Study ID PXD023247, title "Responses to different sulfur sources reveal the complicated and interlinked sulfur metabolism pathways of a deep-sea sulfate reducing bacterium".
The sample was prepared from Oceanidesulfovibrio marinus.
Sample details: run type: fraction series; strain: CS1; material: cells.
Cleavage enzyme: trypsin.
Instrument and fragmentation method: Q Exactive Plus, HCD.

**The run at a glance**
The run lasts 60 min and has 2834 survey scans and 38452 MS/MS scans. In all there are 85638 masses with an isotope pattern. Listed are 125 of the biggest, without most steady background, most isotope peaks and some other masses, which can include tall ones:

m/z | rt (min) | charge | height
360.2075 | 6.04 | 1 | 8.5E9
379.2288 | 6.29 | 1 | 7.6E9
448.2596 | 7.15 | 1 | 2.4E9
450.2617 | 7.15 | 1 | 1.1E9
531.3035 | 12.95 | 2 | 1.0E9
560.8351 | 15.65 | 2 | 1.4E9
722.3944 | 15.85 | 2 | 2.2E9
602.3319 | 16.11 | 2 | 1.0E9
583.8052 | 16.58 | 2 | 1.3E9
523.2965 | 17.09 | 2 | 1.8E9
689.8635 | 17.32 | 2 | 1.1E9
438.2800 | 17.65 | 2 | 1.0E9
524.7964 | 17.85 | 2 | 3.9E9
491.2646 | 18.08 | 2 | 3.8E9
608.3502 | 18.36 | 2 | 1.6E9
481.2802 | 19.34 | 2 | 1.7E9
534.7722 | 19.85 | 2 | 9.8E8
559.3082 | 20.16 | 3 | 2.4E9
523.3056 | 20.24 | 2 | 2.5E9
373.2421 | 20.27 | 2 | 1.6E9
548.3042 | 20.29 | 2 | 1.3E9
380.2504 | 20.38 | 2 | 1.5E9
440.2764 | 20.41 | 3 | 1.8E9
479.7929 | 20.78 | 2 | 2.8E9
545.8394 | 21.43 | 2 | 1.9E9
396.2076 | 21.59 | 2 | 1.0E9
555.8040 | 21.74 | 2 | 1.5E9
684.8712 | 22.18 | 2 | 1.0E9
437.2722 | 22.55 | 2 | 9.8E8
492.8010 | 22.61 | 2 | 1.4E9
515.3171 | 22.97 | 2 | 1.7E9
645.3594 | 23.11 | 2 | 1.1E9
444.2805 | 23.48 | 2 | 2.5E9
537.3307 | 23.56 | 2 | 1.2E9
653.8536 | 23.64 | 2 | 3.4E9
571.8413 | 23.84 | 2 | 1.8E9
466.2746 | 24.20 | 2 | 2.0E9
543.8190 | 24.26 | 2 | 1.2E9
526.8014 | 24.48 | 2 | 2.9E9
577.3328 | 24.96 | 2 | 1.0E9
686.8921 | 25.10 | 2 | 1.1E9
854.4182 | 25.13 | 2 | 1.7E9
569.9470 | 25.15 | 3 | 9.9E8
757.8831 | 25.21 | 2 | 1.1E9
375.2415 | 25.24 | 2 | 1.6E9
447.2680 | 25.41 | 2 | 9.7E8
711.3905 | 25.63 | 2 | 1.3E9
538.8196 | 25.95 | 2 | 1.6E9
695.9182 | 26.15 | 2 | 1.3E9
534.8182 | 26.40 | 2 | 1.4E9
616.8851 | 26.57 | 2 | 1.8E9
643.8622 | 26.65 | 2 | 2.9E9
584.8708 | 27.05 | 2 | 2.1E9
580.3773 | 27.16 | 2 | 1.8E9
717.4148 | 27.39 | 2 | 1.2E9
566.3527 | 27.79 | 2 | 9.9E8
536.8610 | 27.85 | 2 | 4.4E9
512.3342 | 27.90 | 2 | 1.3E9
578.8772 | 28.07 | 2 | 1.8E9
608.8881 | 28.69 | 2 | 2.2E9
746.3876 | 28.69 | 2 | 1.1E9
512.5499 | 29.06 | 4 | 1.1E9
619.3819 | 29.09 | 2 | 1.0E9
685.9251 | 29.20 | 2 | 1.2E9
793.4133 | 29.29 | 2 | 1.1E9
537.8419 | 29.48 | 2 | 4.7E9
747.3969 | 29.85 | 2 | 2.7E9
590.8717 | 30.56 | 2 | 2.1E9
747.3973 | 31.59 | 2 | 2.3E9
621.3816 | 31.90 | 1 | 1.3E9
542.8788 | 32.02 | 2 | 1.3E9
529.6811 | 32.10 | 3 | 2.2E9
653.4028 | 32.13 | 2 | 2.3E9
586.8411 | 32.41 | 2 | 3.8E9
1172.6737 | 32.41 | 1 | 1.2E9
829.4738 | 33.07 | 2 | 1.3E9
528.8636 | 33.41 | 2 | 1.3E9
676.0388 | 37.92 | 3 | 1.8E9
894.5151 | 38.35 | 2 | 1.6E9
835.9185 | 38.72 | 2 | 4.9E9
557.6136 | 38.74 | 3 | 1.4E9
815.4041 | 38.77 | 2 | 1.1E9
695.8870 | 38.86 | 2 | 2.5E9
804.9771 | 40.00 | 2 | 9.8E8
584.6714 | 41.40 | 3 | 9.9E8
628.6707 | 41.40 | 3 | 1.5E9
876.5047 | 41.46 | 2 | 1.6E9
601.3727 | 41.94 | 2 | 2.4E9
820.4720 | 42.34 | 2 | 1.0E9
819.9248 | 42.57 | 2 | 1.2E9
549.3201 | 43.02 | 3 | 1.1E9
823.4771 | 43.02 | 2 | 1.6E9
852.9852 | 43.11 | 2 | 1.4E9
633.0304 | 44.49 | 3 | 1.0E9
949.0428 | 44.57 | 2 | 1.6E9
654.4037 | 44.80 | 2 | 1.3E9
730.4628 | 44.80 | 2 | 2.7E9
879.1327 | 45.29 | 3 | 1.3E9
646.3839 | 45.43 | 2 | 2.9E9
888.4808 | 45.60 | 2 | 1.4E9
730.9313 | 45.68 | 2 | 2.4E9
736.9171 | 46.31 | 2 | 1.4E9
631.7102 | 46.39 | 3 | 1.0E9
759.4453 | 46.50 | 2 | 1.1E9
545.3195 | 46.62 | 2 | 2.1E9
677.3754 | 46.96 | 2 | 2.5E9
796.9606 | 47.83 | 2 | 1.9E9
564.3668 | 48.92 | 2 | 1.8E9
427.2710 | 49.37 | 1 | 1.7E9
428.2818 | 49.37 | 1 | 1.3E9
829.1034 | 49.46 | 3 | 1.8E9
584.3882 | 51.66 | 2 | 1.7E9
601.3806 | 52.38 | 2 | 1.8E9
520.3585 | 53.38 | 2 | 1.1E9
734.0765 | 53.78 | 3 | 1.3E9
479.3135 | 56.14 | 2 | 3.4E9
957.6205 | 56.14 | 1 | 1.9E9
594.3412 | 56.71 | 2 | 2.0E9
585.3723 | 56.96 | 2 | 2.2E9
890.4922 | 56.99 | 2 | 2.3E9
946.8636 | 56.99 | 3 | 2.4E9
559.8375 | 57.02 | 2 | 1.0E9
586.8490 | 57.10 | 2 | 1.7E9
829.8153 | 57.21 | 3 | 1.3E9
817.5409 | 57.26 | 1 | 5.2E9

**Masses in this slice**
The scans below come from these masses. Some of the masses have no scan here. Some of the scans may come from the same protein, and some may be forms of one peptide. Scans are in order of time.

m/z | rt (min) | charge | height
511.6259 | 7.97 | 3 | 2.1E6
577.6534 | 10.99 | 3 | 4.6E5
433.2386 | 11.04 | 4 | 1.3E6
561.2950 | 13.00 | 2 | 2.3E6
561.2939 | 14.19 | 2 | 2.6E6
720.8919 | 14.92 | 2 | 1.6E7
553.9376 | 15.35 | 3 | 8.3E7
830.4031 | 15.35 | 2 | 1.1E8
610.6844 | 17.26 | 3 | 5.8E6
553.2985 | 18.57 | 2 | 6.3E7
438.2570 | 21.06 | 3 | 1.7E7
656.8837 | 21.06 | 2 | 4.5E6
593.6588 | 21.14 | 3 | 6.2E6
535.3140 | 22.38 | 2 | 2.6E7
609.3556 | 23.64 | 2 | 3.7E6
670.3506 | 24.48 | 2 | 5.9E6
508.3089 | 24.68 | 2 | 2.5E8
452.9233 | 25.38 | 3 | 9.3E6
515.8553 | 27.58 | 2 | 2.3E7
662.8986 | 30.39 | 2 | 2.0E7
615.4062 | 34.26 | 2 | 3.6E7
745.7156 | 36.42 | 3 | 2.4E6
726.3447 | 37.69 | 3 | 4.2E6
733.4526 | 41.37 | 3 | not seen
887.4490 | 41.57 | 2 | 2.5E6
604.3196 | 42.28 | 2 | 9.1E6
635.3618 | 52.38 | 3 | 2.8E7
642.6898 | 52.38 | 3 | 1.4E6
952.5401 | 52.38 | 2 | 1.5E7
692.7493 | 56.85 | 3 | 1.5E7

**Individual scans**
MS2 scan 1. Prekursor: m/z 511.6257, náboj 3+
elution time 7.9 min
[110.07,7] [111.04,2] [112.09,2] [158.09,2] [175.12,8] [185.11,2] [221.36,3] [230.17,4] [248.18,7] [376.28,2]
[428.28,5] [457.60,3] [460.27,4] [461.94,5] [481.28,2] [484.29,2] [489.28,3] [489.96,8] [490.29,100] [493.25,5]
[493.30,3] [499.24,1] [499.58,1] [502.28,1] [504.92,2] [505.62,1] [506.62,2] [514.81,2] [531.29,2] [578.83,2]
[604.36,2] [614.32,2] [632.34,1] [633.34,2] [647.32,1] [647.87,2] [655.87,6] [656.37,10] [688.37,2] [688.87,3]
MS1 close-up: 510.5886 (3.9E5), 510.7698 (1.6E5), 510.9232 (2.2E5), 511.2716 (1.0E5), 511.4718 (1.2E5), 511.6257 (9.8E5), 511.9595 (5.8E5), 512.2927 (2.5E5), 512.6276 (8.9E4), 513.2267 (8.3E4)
Best match: (tmt)-M(ox)QGK(tmt)PPSASR (0.70); something else (0.30)
Source protein: Acyl-CoA thioesterase (DQK91_03165, A0A6P1ZJ13), if the peptide is right
Peak identities: 175.12 (y1) | 614.32 (y6) | 514.81 (y8^2) | 578.83 (y9^2) | 460.27 (b4^2) | 158.09 (y1-17) | 490.29 (parent-64^3) | 505.62 (parent-18^3) | 112.09 (immonium R-17) | 230.17 (whole tag)

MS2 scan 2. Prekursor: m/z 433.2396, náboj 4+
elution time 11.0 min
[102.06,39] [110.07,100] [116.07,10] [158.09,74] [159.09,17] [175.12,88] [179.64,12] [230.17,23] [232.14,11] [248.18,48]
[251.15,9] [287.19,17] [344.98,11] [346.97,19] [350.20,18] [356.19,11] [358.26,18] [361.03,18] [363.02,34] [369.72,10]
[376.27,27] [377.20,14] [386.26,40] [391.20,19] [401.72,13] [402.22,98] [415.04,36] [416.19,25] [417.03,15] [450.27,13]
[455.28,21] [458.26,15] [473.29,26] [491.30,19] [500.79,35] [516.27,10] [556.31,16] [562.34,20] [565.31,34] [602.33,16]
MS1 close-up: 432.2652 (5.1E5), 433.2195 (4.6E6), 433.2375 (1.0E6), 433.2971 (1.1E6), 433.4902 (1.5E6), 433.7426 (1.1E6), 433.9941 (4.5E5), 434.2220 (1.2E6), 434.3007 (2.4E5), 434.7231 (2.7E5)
Best match: (tmt)-NNWHIHHADK(tmt) (0.99)
Source protein: Cupin domain-containing protein (E8L03_01935, A0ABX6NAZ7)
Peak identities: 376.27 (y1) | 491.30 (y2) | 562.34 (y3) | 350.20 (y4^2) | 458.26 (b2) | 391.20 (b4^2) | 516.27 (b6^2) | 358.26 (y1-18) | 473.29 (y2-18) | 110.07 (immonium H) | 159.09 (immonium W) | 230.17 (whole tag)

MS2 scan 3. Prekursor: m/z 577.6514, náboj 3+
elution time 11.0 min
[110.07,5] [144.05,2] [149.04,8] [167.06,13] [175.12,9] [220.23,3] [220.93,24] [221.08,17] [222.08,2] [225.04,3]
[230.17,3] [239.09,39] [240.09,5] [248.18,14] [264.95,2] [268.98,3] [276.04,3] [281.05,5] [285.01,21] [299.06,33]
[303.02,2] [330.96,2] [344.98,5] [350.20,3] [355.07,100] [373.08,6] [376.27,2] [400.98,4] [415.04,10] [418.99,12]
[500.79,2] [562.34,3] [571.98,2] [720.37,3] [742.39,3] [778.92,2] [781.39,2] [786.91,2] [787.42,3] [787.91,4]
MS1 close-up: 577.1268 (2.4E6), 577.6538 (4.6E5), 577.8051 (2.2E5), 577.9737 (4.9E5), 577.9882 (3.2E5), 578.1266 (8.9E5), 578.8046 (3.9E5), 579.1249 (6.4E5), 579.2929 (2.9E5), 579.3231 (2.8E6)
Best match: (tmt)-NNWHIHHADK(tmt) via the M+1 peak (0.35); something else (0.65)
Source protein: Cupin domain-containing protein (E8L03_01935, A0ABX6NAZ7), if the peptide is right
Peak identities: 376.27 (y1) | 562.34 (y3) | 350.20 (y4^2) | 781.39 (b4) | 110.07 (immonium H) | 230.17 (whole tag)

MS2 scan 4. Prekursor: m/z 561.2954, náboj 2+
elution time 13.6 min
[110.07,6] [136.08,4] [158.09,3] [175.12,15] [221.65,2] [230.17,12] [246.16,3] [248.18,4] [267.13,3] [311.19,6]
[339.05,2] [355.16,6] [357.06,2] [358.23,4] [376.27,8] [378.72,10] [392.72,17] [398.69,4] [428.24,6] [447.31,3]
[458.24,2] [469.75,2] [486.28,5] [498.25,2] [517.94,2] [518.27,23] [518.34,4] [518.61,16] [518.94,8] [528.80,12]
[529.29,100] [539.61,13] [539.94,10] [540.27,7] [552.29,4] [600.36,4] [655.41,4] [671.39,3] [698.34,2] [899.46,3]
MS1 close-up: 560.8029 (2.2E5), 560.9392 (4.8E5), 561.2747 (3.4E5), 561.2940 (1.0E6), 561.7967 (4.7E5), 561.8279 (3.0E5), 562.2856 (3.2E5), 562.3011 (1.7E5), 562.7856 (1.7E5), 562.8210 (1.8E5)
Best match: (tmt)-QLEAM(ox)ER (0.90)
Source protein: Acyl-CoA thioesterase (DQK91_03165, A0A6P1ZJ13)
Peak identities: 175.12 (y1) | 358.23 (b1) | 600.36 (b3) | 671.39 (b4) | 158.09 (y1-17) | 458.24 (y4-64) | 529.29 (parent-64^2) | 552.29 (parent-18^2) | 230.17 (whole tag)

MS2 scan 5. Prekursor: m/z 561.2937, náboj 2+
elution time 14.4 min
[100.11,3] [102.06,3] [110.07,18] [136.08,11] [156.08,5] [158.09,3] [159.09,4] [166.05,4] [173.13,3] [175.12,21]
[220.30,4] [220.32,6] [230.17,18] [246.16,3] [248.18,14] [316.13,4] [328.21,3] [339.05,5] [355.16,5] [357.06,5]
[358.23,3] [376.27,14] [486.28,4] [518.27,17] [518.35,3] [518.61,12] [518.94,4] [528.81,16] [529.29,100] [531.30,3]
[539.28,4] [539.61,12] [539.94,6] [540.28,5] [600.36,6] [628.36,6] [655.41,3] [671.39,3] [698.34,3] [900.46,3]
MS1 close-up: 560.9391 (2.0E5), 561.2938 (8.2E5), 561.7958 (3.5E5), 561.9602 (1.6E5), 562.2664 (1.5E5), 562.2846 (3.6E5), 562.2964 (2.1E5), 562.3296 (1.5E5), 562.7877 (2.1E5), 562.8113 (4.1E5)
The same precursor as scan 4. Recurring here: scan 4's b1, b3, b4 and y1.
Best match: (tmt)-QLEAM(ox)ER (0.90)
Source protein: Acyl-CoA thioesterase (DQK91_03165, A0A6P1ZJ13)
Peak identities: 175.12 (y1) | 358.23 (b1) | 600.36 (b3) | 671.39 (b4) | 158.09 (y1-17) | 529.29 (parent-64^2) | 102.06 (immonium E) | 230.17 (whole tag)

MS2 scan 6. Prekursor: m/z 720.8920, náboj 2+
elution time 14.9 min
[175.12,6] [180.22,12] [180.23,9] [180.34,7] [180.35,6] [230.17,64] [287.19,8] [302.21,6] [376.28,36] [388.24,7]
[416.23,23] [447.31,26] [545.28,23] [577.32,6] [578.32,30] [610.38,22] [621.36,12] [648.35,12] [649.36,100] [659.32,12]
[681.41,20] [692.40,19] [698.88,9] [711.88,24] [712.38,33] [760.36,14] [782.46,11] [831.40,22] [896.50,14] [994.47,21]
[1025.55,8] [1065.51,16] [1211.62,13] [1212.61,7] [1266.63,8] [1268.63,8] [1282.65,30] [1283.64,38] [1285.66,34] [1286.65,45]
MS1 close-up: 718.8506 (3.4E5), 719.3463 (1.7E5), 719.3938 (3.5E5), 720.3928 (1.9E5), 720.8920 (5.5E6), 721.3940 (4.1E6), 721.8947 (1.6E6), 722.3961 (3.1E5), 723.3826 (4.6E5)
Best match: (tmt)-GEENTAYAK(tmt) (0.99)
Source protein: Cupin domain-containing protein (E8L03_01935, A0ABX6NAZ7)
Peak identities: 376.28 (y1) | 447.31 (y2) | 610.38 (y3) | 681.41 (y4) | 782.46 (y5) | 896.50 (y6) | 1025.55 (y7) | 287.19 (b1) | 416.23 (b2) | 545.28 (b3) | 659.32 (b4) | 760.36 (b5) | 831.40 (b6) | 994.47 (b7) | 1065.51 (b8) | 388.24 (a2) | 711.88 (parent-18^2) | 712.38 (parent-17^2) | 230.17 (whole tag)

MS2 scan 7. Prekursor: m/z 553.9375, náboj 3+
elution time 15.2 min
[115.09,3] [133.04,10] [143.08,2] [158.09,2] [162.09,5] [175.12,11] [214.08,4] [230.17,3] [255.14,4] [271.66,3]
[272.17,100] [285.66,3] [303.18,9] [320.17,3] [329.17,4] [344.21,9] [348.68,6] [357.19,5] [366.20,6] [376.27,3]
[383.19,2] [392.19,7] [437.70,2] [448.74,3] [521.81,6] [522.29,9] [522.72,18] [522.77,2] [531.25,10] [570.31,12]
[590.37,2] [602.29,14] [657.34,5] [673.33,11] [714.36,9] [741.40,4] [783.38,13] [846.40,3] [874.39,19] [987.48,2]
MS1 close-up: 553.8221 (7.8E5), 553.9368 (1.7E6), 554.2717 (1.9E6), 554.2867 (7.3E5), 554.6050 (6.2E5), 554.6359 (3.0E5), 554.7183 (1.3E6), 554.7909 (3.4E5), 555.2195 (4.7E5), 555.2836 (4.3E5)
Best match: (tmt)-NPESGC(cam)LAAGSDPR (0.99)
Source protein: Gamma-glutamyltransferase family protein (E8L03_02690, A0ABX6NM64)
Peak identities: 175.12 (y1) | 272.17 (y2) | 531.25 (y5) | 602.29 (y6) | 673.33 (y7) | 344.21 (b1) | 570.31 (b3) | 657.34 (b4) | 714.36 (b5) | 874.39 (b6) | 987.48 (b7) | 158.09 (y1-17) | 255.14 (y2-17) | 846.40 (a6) | 115.09 (internal AA-28) | 143.08 (internal AA) | 133.04 (immonium C(cam)) | 230.17 (whole tag)

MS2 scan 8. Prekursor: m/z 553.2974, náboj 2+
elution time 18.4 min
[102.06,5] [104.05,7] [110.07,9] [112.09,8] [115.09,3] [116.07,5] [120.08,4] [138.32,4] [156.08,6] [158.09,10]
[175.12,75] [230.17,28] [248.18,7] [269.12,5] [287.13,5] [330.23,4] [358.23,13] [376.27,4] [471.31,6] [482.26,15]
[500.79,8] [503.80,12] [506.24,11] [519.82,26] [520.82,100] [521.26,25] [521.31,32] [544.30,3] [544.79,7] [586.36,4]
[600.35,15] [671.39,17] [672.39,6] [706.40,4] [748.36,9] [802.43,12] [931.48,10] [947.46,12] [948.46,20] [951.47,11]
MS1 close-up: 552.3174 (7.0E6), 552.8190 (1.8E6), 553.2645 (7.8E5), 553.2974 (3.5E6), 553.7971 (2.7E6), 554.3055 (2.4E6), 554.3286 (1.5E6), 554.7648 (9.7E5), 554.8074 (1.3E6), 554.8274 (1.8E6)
Against scan 5, the neutral mass is about 15.99 Da lighter. Shared peaks include scan 5's b1, b3, b4 and y1.
Best match: (tmt)-QLEAMER (0.99)
Source protein: Acyl-CoA thioesterase (DQK91_03165, A0A6P1ZJ13)
Peak identities: 175.12 (y1) | 506.24 (y4) | 748.36 (y6) | 358.23 (b1) | 471.31 (b2) | 600.35 (b3) | 671.39 (b4) | 802.43 (b5) | 931.48 (b6) | 158.09 (y1-17) | 287.13 (y2-17) | 330.23 (a1) | 544.30 (parent-18^2) | 102.06 (immonium E) | 104.05 (immonium M) | 112.09 (immonium R-17) | 230.17 (whole tag)

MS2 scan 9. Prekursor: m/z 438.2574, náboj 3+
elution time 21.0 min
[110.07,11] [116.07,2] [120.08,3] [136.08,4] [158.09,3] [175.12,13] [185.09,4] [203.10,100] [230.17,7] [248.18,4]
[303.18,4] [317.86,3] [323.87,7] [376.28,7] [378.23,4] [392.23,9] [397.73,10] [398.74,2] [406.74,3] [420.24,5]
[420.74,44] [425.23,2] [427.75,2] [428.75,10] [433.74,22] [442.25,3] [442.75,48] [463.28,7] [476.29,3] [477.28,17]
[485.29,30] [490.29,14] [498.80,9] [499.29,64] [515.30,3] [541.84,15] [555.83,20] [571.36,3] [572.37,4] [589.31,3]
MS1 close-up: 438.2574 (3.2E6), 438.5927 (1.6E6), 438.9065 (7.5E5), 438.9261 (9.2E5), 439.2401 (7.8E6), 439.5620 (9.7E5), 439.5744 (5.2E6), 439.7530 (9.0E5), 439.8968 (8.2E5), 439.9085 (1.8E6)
Best match: (tmt)-RPYHTIIPS (0.90)
Source protein: Gamma-glutamyltransferase family protein (E8L03_02690, A0ABX6NM64)
Peak identities: 203.10 (y2) | 392.23 (b4^2) | 442.75 (b5^2) | 499.29 (b6^2) | 555.83 (b7^2) | 185.09 (y2-18) | 433.74 (b5-18^2) | 490.29 (b6-18^2) | 110.07 (immonium H) | 136.08 (immonium Y) | 230.17 (whole tag)

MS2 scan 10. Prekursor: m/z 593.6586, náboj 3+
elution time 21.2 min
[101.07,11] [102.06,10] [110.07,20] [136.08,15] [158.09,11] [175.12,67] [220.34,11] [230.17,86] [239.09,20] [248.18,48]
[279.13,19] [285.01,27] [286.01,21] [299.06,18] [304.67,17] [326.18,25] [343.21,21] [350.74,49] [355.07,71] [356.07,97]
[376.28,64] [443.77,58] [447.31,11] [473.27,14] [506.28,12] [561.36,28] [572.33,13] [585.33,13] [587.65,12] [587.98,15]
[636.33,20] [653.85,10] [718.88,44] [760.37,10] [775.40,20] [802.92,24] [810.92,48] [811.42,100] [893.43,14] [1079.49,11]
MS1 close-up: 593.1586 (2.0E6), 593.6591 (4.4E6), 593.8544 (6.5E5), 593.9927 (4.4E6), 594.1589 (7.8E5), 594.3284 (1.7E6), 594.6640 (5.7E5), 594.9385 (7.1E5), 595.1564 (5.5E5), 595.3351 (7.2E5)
Best match: (tmt)-GWYQEGEK(tmt)PAR (0.99)
Source protein: Cupin domain-containing protein (E8L03_01935, A0ABX6NAZ7)
Peak identities: 175.12 (y1) | 343.21 (y3) | 350.74 (y4^2) | 443.77 (y6^2) | 653.85 (y9^2) | 473.27 (b2) | 636.33 (b3) | 893.43 (b5) | 1079.49 (b7) | 718.88 (b8^2) | 802.92 (b10^2) | 158.09 (y1-17) | 326.18 (y3-17) | 587.65 (parent-18^3) | 587.98 (parent-17^3) | 101.07 (immonium Q) | 102.06 (immonium E) | 136.08 (immonium Y) | 230.17 (whole tag)

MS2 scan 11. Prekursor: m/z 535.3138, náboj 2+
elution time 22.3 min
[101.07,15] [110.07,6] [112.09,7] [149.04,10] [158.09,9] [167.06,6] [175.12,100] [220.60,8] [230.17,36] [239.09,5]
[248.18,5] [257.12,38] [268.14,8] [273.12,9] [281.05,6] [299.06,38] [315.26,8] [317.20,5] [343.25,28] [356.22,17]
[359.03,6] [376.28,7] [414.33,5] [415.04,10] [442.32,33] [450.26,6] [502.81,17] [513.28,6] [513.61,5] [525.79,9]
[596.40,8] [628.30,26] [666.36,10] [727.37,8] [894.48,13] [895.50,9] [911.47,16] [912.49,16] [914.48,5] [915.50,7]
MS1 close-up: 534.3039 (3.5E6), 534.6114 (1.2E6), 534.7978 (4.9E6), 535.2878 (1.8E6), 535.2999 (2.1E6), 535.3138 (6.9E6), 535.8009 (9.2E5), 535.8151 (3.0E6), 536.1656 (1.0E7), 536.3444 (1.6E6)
Best match: (tmt)-LVPGPSDR (0.60); something else (0.40)
Source protein: DNA mismatch repair protein MutS (mutS, A0ABX6NBZ0), if the peptide is right
Peak identities: 175.12 (y1) | 628.30 (y6) | 727.37 (y7) | 343.25 (b1) | 442.32 (b2) | 596.40 (b4) | 895.50 (b7) | 158.09 (y1-17) | 273.12 (y2-17) | 257.12 (y5-18^2) | 315.26 (a1) | 414.33 (a2) | 112.09 (immonium R-17) | 230.17 (whole tag)

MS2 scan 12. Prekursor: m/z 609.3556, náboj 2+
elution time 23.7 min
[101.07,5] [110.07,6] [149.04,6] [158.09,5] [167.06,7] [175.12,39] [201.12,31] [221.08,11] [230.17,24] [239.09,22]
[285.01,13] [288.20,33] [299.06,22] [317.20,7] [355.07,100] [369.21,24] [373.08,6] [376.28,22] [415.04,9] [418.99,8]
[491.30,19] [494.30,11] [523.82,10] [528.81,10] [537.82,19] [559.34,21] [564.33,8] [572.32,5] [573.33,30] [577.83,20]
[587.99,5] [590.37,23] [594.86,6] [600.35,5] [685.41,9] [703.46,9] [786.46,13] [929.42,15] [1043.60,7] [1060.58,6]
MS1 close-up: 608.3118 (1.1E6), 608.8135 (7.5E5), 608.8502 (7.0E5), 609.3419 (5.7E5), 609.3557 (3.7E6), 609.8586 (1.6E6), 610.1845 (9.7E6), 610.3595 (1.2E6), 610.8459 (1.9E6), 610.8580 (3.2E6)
Best match: (tmt)-GVAVTASIDR (0.60); something else (0.40)
Source protein: Acyl-CoA thioesterase (DQK91_03165, A0A6P1ZJ13), if the peptide is right
Peak identities: 175.12 (y1) | 1043.60 (b9) | 158.09 (y1-17) | 600.35 (parent-18^2) | 230.17 (whole tag)

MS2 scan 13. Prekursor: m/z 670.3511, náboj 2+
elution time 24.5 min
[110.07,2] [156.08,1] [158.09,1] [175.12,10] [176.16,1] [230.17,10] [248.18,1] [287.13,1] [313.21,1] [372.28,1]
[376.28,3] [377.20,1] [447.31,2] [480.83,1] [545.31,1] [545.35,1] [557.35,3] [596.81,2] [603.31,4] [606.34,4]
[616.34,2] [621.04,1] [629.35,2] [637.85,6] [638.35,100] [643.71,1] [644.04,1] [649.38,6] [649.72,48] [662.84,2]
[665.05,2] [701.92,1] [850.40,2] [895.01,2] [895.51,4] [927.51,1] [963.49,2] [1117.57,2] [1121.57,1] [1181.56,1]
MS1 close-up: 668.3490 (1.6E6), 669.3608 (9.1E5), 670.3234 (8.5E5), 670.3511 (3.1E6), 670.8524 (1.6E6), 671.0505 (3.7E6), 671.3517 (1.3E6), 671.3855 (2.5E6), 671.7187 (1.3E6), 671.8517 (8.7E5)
Best match: (tmt)-M(ox)LGTVTGMER (0.65); something else (0.35)
Source protein: Gamma-glutamyltransferase family protein (E8L03_02690, A0ABX6NM64), if the peptide is right
Peak identities: 175.12 (y1) | 850.40 (y8) | 963.49 (y9) | 377.20 (b1) | 158.09 (y1-17) | 287.13 (y2-17) | 638.35 (parent-64^2) | 230.17 (whole tag)

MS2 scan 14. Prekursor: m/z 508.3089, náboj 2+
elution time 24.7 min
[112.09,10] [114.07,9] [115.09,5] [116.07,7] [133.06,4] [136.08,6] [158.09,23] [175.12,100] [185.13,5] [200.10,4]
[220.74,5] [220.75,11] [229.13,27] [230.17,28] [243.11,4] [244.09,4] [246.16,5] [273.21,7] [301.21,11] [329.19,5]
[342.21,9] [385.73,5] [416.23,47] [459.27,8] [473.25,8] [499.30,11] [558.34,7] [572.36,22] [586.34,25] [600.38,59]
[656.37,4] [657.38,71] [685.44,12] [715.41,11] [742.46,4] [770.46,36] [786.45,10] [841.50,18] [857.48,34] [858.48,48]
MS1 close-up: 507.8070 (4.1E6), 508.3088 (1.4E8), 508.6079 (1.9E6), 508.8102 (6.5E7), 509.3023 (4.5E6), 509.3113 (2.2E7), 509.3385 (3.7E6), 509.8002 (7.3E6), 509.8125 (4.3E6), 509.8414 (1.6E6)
Best match: (tmt)-ADGLALAR (0.99)
Source protein: Gamma-glutamyltransferase family protein (E8L03_02690, A0ABX6NM64)
Peak identities: 175.12 (y1) | 246.16 (y2) | 600.38 (y6) | 715.41 (y7) | 301.21 (b1) | 416.23 (b2) | 473.25 (b3) | 586.34 (b4) | 657.38 (b5) | 770.46 (b6) | 841.50 (b7) | 158.09 (y1-17) | 229.13 (y2-17) | 342.21 (y3-17) | 273.21 (a1) | 558.34 (a4) | 742.46 (a6) | 499.30 (parent-18^2) | 185.13 (internal LA) | 112.09 (immonium R-17) | 230.17 (whole tag)

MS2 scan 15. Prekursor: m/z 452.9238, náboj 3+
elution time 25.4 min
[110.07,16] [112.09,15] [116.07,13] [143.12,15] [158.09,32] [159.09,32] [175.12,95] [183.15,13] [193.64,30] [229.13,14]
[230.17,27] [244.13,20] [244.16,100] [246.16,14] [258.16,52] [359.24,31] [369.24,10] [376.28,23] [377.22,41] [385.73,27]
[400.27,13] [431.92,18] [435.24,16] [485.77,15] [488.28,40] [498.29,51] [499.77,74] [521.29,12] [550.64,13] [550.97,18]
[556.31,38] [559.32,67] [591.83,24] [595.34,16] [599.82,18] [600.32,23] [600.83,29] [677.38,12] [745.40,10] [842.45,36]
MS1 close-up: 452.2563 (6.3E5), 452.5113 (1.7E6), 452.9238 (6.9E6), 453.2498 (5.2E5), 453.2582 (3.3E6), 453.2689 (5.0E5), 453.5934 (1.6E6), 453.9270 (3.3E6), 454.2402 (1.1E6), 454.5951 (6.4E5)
Best match: (tmt)-REPWAEIAR (0.99)
Source protein: MATE family efflux transporter (E8L03_08205, A0ABX6NE82)
Peak identities: 175.12 (y1) | 246.16 (y2) | 359.24 (y3) | 488.28 (y4) | 559.32 (y5) | 745.40 (y6) | 842.45 (y7) | 193.64 (b1^2) | 258.16 (b2^2) | 435.24 (b5^2) | 499.77 (b6^2) | 556.31 (b7^2) | 591.83 (b8^2) | 158.09 (y1-17) | 229.13 (y2-17) | 498.29 (b2-17) | 595.34 (b3-17) | 112.09 (immonium R-17) | 159.09 (immonium W) | 230.17 (whole tag)

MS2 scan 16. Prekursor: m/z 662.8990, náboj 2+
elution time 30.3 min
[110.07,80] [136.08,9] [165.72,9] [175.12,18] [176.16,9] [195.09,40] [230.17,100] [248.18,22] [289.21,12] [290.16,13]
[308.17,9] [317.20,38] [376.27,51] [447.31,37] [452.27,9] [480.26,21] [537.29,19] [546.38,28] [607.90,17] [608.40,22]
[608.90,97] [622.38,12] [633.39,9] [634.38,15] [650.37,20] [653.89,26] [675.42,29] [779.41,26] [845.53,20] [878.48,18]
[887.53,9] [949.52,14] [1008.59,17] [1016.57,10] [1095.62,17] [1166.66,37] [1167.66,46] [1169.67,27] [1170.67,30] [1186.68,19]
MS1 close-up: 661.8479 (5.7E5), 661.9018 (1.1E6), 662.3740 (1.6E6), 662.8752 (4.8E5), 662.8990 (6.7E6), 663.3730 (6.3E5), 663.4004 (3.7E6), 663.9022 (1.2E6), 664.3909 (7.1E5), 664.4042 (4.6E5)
Best match: (tmt)-SYGIEVAK(tmt) (0.99)
Source protein: DNA mismatch repair protein MutS (mutS, A0ABX6NBZ0)
Peak identities: 376.27 (y1) | 447.31 (y2) | 546.38 (y3) | 675.42 (y4) | 845.53 (y6) | 1008.59 (y7) | 317.20 (b1) | 480.26 (b2) | 537.29 (b3) | 650.37 (b4) | 779.41 (b5) | 878.48 (b6) | 949.52 (b7) | 289.21 (a1) | 452.27 (a2) | 622.38 (a4) | 653.89 (parent-18^2) | 136.08 (immonium Y) | 230.17 (whole tag)

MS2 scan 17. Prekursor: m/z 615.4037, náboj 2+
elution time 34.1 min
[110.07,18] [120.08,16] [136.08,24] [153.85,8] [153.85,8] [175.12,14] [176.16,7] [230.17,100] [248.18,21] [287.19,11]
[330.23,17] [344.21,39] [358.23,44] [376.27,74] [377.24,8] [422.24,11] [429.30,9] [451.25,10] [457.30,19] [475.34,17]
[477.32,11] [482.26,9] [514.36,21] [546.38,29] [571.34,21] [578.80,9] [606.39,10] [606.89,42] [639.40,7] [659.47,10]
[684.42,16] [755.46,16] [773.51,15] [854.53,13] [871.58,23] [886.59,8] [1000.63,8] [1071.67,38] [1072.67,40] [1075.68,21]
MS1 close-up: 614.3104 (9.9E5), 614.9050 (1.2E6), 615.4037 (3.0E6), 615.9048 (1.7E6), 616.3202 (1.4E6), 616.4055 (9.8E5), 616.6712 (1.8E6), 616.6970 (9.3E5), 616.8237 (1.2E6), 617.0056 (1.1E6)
Best match: (tmt)-NLNIAVK(tmt) (0.99)
Source protein: DNA mismatch repair protein MutS (mutS, A0ABX6NBZ0)
Peak identities: 376.27 (y1) | 475.34 (y2) | 546.38 (y3) | 659.47 (y4) | 330.23 (y4^2) | 773.51 (y5) | 886.59 (y6) | 344.21 (b1) | 457.30 (b2) | 571.34 (b3) | 684.42 (b4) | 755.46 (b5) | 854.53 (b6) | 429.30 (a2) | 606.39 (parent-18^2) | 606.89 (parent-17^2) | 230.17 (whole tag)

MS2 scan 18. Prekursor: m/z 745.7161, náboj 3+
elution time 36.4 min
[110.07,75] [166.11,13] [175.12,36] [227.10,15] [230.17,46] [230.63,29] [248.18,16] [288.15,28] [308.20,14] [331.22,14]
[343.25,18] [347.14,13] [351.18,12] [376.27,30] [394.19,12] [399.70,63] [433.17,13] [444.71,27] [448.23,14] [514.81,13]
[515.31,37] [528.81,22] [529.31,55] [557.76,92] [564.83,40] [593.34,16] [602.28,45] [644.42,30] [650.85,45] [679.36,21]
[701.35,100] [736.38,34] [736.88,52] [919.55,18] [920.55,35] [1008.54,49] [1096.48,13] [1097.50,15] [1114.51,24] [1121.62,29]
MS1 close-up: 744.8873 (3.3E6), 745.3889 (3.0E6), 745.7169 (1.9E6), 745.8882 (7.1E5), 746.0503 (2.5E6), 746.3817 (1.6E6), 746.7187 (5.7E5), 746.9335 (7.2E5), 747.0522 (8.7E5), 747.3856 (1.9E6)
Best match: (tmt)-PC(cam)DVPPLIPETPDDERR (0.99)
Source protein: Acyl-CoA thioesterase (DQK91_03165, A0A6P1ZJ13)
Peak identities: 175.12 (y1) | 331.22 (y2) | 166.11 (y2^2) | 230.63 (y3^2) | 288.15 (y4^2) | 394.19 (y6^2) | 444.71 (y7^2) | 1114.51 (y9) | 557.76 (y9^2) | 602.28 (b3) | 701.35 (b4) | 1008.54 (b7) | 1121.62 (b8) | 227.10 (internal PE) | 308.20 (internal PPL) | 230.17 (whole tag)

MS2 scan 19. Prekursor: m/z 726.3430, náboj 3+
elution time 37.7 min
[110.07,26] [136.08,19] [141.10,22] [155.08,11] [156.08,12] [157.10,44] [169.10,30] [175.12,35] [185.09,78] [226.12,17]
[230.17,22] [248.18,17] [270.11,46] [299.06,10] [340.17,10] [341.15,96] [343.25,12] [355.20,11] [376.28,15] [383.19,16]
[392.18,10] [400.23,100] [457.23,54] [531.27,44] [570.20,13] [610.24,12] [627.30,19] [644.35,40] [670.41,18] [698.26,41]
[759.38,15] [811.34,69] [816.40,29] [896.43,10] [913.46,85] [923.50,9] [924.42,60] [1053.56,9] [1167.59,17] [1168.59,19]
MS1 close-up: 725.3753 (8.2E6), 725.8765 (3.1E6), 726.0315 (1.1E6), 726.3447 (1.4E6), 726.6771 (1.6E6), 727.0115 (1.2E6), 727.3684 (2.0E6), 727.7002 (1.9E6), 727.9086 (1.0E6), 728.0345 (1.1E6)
Best match: DGMEHQLIPAGDPGDLMPAGR (0.99)
Source protein: Gamma-glutamyltransferase family protein (E8L03_02690, A0ABX6NM64)
Peak identities: 175.12 (y1) | 400.23 (y4) | 531.27 (y5) | 644.35 (y6) | 759.38 (y7) | 816.40 (y8) | 913.46 (y9) | 457.23 (y9^2) | 627.30 (y13^2) | 570.20 (b5) | 698.26 (b6) | 811.34 (b7) | 924.42 (b8) | 896.43 (y9-17) | 141.10 (internal PA-28) | 155.08 (internal PG) | 169.10 (internal PA) | 226.12 (internal PAG) | 270.11 (internal GDP) | 341.15 (internal PAGD) | 383.19 (internal PGDL) | 110.07 (immonium H)

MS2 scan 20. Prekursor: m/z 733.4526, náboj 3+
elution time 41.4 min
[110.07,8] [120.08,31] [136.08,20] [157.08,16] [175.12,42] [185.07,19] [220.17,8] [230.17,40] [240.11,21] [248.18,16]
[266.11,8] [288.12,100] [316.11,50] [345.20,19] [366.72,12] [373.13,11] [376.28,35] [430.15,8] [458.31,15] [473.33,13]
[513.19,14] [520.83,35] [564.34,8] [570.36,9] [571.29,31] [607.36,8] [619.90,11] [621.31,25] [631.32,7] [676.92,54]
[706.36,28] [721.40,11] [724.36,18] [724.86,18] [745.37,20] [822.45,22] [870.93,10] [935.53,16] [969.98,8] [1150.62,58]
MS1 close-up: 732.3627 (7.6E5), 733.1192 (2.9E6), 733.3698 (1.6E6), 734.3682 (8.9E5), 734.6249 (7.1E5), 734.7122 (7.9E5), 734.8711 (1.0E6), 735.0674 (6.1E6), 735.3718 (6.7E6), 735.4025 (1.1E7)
Best match: (tmt)-ALK(tmt)PGDVVNIPAGMK(tmt) via the M+1 peak (0.99)
Source protein: Cupin domain-containing protein (E8L03_01935, A0ABX6NAZ7)
Peak identities: 376.28 (y1) | 564.34 (y3) | 366.72 (y5^2) | 520.83 (b6^2) | 570.36 (b7^2) | 619.90 (b8^2) | 676.92 (b9^2) | 230.17 (whole tag)

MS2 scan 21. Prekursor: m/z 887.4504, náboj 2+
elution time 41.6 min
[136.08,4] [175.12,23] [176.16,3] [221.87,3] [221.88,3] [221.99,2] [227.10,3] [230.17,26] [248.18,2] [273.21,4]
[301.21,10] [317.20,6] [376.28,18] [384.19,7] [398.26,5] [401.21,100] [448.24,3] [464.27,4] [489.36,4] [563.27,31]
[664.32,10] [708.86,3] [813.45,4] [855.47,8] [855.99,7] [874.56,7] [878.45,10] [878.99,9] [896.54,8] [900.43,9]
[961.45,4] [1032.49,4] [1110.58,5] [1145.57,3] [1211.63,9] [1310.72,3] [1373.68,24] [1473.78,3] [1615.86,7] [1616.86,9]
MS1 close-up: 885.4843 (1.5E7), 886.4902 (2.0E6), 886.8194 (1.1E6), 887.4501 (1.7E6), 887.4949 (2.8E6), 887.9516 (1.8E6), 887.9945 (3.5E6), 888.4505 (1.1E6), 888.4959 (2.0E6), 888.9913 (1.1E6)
Best match: (tmt)-SMDTPAEALLDPER (0.99)
Source protein: Gamma-glutamyltransferase family protein (E8L03_02690, A0ABX6NM64)
Peak identities: 175.12 (y1) | 401.21 (y3) | 813.45 (y7) | 1110.58 (y10) | 1211.63 (y11) | 317.20 (b1) | 448.24 (b2) | 563.27 (b3) | 664.32 (b4) | 961.45 (b7) | 1032.49 (b8) | 1145.57 (b9) | 1373.68 (b11) | 384.19 (y3-17) | 227.10 (internal PE) | 230.17 (whole tag)

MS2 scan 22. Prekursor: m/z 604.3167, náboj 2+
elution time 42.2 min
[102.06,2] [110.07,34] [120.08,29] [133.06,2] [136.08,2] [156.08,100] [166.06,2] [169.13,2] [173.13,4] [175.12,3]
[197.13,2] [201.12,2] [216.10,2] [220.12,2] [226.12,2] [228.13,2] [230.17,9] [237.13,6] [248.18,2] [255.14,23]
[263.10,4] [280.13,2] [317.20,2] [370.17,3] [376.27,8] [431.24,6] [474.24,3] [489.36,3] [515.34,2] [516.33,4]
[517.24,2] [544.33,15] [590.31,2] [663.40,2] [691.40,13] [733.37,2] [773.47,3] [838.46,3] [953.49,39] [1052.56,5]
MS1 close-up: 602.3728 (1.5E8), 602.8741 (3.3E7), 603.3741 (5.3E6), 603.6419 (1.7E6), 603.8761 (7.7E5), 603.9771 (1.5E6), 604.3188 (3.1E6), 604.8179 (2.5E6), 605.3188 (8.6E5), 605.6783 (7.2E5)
Best match: (tmt)-SNLFFDVH (0.90)
Source protein: Ribulose-phosphate 3-epimerase (rpe, A0ABX6NH85)
Peak identities: 156.08 (y1) | 255.14 (y2) | 370.17 (y3) | 517.24 (y4) | 317.20 (b1) | 431.24 (b2) | 544.33 (b3) | 691.40 (b4) | 838.46 (b5) | 953.49 (b6) | 1052.56 (b7) | 237.13 (y2-18) | 516.33 (a3) | 663.40 (a4) | 228.13 (internal NL) | 263.10 (internal FD) | 110.07 (immonium H) | 120.08 (immonium F) | 230.17 (whole tag)

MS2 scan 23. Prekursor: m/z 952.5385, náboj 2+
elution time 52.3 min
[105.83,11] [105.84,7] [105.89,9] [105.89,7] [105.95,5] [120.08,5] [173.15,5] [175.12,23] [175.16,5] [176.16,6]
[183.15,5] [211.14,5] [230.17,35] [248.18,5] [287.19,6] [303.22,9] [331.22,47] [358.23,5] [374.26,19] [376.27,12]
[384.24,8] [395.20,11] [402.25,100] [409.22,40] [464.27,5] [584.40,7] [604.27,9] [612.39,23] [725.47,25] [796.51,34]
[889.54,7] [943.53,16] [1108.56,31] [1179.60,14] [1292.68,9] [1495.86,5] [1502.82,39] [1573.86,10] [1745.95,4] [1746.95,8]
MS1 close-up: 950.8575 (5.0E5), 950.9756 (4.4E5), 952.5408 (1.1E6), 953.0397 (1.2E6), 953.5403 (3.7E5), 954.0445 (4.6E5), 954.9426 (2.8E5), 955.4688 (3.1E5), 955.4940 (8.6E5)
Best match: (tmt)-TAPILAPSLLSSDFSR (0.90)
Source protein: Ribulose-phosphate 3-epimerase (rpe, A0ABX6NH85)
Peak identities: 175.12 (y1) | 409.22 (y3) | 1108.56 (y10) | 1179.60 (y11) | 1292.68 (y12) | 1502.82 (y14) | 1573.86 (y15) | 331.22 (b1) | 402.25 (b2) | 612.39 (b4) | 725.47 (b5) | 796.51 (b6) | 1495.86 (b13) | 384.24 (b2-18) | 303.22 (a1) | 374.26 (a2) | 584.40 (a4) | 943.53 (parent-18^2) | 183.15 (internal PI-28) | 211.14 (internal PI) | 120.08 (immonium F) | 230.17 (whole tag)

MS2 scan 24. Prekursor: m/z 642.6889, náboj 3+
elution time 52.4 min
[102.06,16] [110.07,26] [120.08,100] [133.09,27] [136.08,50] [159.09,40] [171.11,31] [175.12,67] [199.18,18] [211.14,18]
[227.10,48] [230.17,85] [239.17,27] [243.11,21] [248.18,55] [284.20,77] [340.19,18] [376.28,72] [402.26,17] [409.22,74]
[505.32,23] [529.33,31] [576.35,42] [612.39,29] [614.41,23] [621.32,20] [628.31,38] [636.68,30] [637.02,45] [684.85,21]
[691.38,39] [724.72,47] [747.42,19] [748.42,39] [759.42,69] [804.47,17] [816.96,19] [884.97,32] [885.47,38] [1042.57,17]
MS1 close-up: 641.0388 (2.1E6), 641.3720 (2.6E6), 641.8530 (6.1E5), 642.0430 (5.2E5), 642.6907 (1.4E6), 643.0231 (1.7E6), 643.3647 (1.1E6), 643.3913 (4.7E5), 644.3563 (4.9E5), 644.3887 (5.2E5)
Best match: (tmt)-TAPILAPSLLSSDFSR plus a sodium ion in place of a proton (+21.982 Da), site not determined (0.30); something else (0.70)
Source protein: Ribulose-phosphate 3-epimerase (rpe, A0ABX6NH85), if the peptide is right
Peak identities: 175.12 (y1) | 409.22 (y3) | 402.26 (b2) | 612.39 (b4) | 636.68 (parent-18^3) | 637.02 (parent-17^3) | 120.08 (immonium F) | 230.17 (whole tag)

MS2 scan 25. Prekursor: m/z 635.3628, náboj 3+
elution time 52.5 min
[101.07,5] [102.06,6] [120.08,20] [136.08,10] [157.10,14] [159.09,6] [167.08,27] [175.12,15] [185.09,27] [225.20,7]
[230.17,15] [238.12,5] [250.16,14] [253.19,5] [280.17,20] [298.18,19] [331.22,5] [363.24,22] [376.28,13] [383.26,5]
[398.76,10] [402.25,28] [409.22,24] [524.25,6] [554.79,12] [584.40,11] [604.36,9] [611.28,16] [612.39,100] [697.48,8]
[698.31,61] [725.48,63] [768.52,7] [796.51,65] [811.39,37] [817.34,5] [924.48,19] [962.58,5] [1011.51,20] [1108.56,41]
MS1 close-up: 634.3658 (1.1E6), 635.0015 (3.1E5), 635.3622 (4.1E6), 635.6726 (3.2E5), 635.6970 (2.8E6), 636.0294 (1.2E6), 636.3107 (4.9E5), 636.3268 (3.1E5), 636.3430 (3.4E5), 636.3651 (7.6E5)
Same neutral mass as scan 23, at another charge and at about the same time. Recurring here: scan 23's b1, b2, b4, b5, b6, y1, y3 and y10.
Best match: (tmt)-TAPILAPSLLSSDFSR (0.99)
Source protein: Ribulose-phosphate 3-epimerase (rpe, A0ABX6NH85)
Peak identities: 175.12 (y1) | 409.22 (y3) | 524.25 (y4) | 611.28 (y5) | 698.31 (y6) | 811.39 (y7) | 924.48 (y8) | 1011.51 (y9) | 1108.56 (y10) | 554.79 (y10^2) | 331.22 (b1) | 402.25 (b2) | 612.39 (b4) | 725.48 (b5) | 796.51 (b6) | 962.58 (b8-18) | 584.40 (a4) | 697.48 (a5) | 768.52 (a6) | 157.10 (internal PS-28) | 167.08 (internal PS-18) | 185.09 (internal PS) | 280.17 (internal PSL-18) | 298.18 (internal PSL) | 120.08 (immonium F) | 230.17 (whole tag)

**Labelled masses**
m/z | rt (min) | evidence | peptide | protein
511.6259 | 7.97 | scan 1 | (tmt)-M(ox)QGK(tmt)PPSASR (uncertain) | Acyl-CoA thioesterase (A0A6P1ZJ13), if the peptide is right
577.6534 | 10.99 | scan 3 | (tmt)-NNWHIHHADK(tmt) via the M+1 peak (only a guess) | Cupin domain-containing protein (A0ABX6NAZ7), if the peptide is right
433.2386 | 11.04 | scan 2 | (tmt)-NNWHIHHADK(tmt) | Cupin domain-containing protein (A0ABX6NAZ7)
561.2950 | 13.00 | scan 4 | (tmt)-QLEAM(ox)ER | Acyl-CoA thioesterase (A0A6P1ZJ13)
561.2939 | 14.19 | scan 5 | (tmt)-QLEAM(ox)ER | Acyl-CoA thioesterase (A0A6P1ZJ13)
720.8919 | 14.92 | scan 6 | (tmt)-GEENTAYAK(tmt) | Cupin domain-containing protein (A0ABX6NAZ7)
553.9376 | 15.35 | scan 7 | (tmt)-NPESGC(cam)LAAGSDPR | Gamma-glutamyltransferase family protein (A0ABX6NM64)
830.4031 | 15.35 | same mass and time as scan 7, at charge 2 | (tmt)-NPESGC(cam)LAAGSDPR | Gamma-glutamyltransferase family protein (A0ABX6NM64)
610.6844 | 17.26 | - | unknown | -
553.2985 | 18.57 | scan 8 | (tmt)-QLEAMER | Acyl-CoA thioesterase (A0A6P1ZJ13)
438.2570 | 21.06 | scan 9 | (tmt)-RPYHTIIPS | Gamma-glutamyltransferase family protein (A0ABX6NM64)
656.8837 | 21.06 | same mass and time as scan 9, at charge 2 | (tmt)-RPYHTIIPS | Gamma-glutamyltransferase family protein (A0ABX6NM64)
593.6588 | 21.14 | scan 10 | (tmt)-GWYQEGEK(tmt)PAR | Cupin domain-containing protein (A0ABX6NAZ7)
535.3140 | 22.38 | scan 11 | (tmt)-LVPGPSDR (uncertain) | mutS, if the peptide is right
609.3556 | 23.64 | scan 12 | (tmt)-GVAVTASIDR (uncertain) | Acyl-CoA thioesterase (A0A6P1ZJ13), if the peptide is right
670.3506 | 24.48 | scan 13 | (tmt)-M(ox)LGTVTGMER (uncertain) | Gamma-glutamyltransferase family protein (A0ABX6NM64), if the peptide is right
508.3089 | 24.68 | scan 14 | (tmt)-ADGLALAR | Gamma-glutamyltransferase family protein (A0ABX6NM64)
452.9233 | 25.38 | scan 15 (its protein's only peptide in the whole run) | (tmt)-REPWAEIAR | MATE family efflux transporter (A0ABX6NE82) (rests on one peptide)
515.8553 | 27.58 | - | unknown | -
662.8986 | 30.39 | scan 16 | (tmt)-SYGIEVAK(tmt) | mutS
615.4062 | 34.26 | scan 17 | (tmt)-NLNIAVK(tmt) | mutS
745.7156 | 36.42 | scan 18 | (tmt)-PC(cam)DVPPLIPETPDDERR | Acyl-CoA thioesterase (A0A6P1ZJ13)
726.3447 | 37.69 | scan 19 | DGMEHQLIPAGDPGDLMPAGR | Gamma-glutamyltransferase family protein (A0ABX6NM64)
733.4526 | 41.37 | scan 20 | (tmt)-ALK(tmt)PGDVVNIPAGMK(tmt) via the M+1 peak | Cupin domain-containing protein (A0ABX6NAZ7)
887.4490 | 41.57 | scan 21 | (tmt)-SMDTPAEALLDPER | Gamma-glutamyltransferase family protein (A0ABX6NM64)
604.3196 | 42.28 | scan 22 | (tmt)-SNLFFDVH | rpe
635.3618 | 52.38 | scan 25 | (tmt)-TAPILAPSLLSSDFSR | rpe
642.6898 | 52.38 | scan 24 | (tmt)-TAPILAPSLLSSDFSR and a sodium ion in place of a proton (+21.982 Da), position not fixed by the fragments (only a guess) | rpe, if the peptide is right
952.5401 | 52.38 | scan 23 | (tmt)-TAPILAPSLLSSDFSR | rpe
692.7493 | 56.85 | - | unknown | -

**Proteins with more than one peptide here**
- Scans 2, 6, 10 and 20: 4 peptides of Cupin domain-containing protein (E8L03_01935, A0ABX6NAZ7). These scans cover residues 13-21, 50-59 and 72-97 of its 137 residues. Scan 3 may belong here too.
- Scans 4, 5, 8 and 18: 2 peptides of Acyl-CoA thioesterase (DQK91_03165, A0A6P1ZJ13). These scans cover residues 122-145 of its 156 residues. Scans 1 and 12 may belong here too.
- Scans 7, 9, 14, 19 and 21: 5 peptides of Gamma-glutamyltransferase family protein (E8L03_02690, A0ABX6NM64). These scans cover residues 165-185, 324-337, 422-430 and 534-555 of its 555 residues. Scan 13 may belong here too.
- Scans 16 and 17: 2 peptides of DNA mismatch repair protein MutS (mutS, A0ABX6NBZ0). These scans cover residues 756-762 and 782-789 of its 894 residues. Scan 11 may belong here too.
- Scans 22, 23 and 25: 2 peptides of Ribulose-phosphate 3-epimerase (rpe, A0ABX6NH85). These scans cover residues 9-24 and 67-74 of its 233 residues. Scan 24 may belong here too.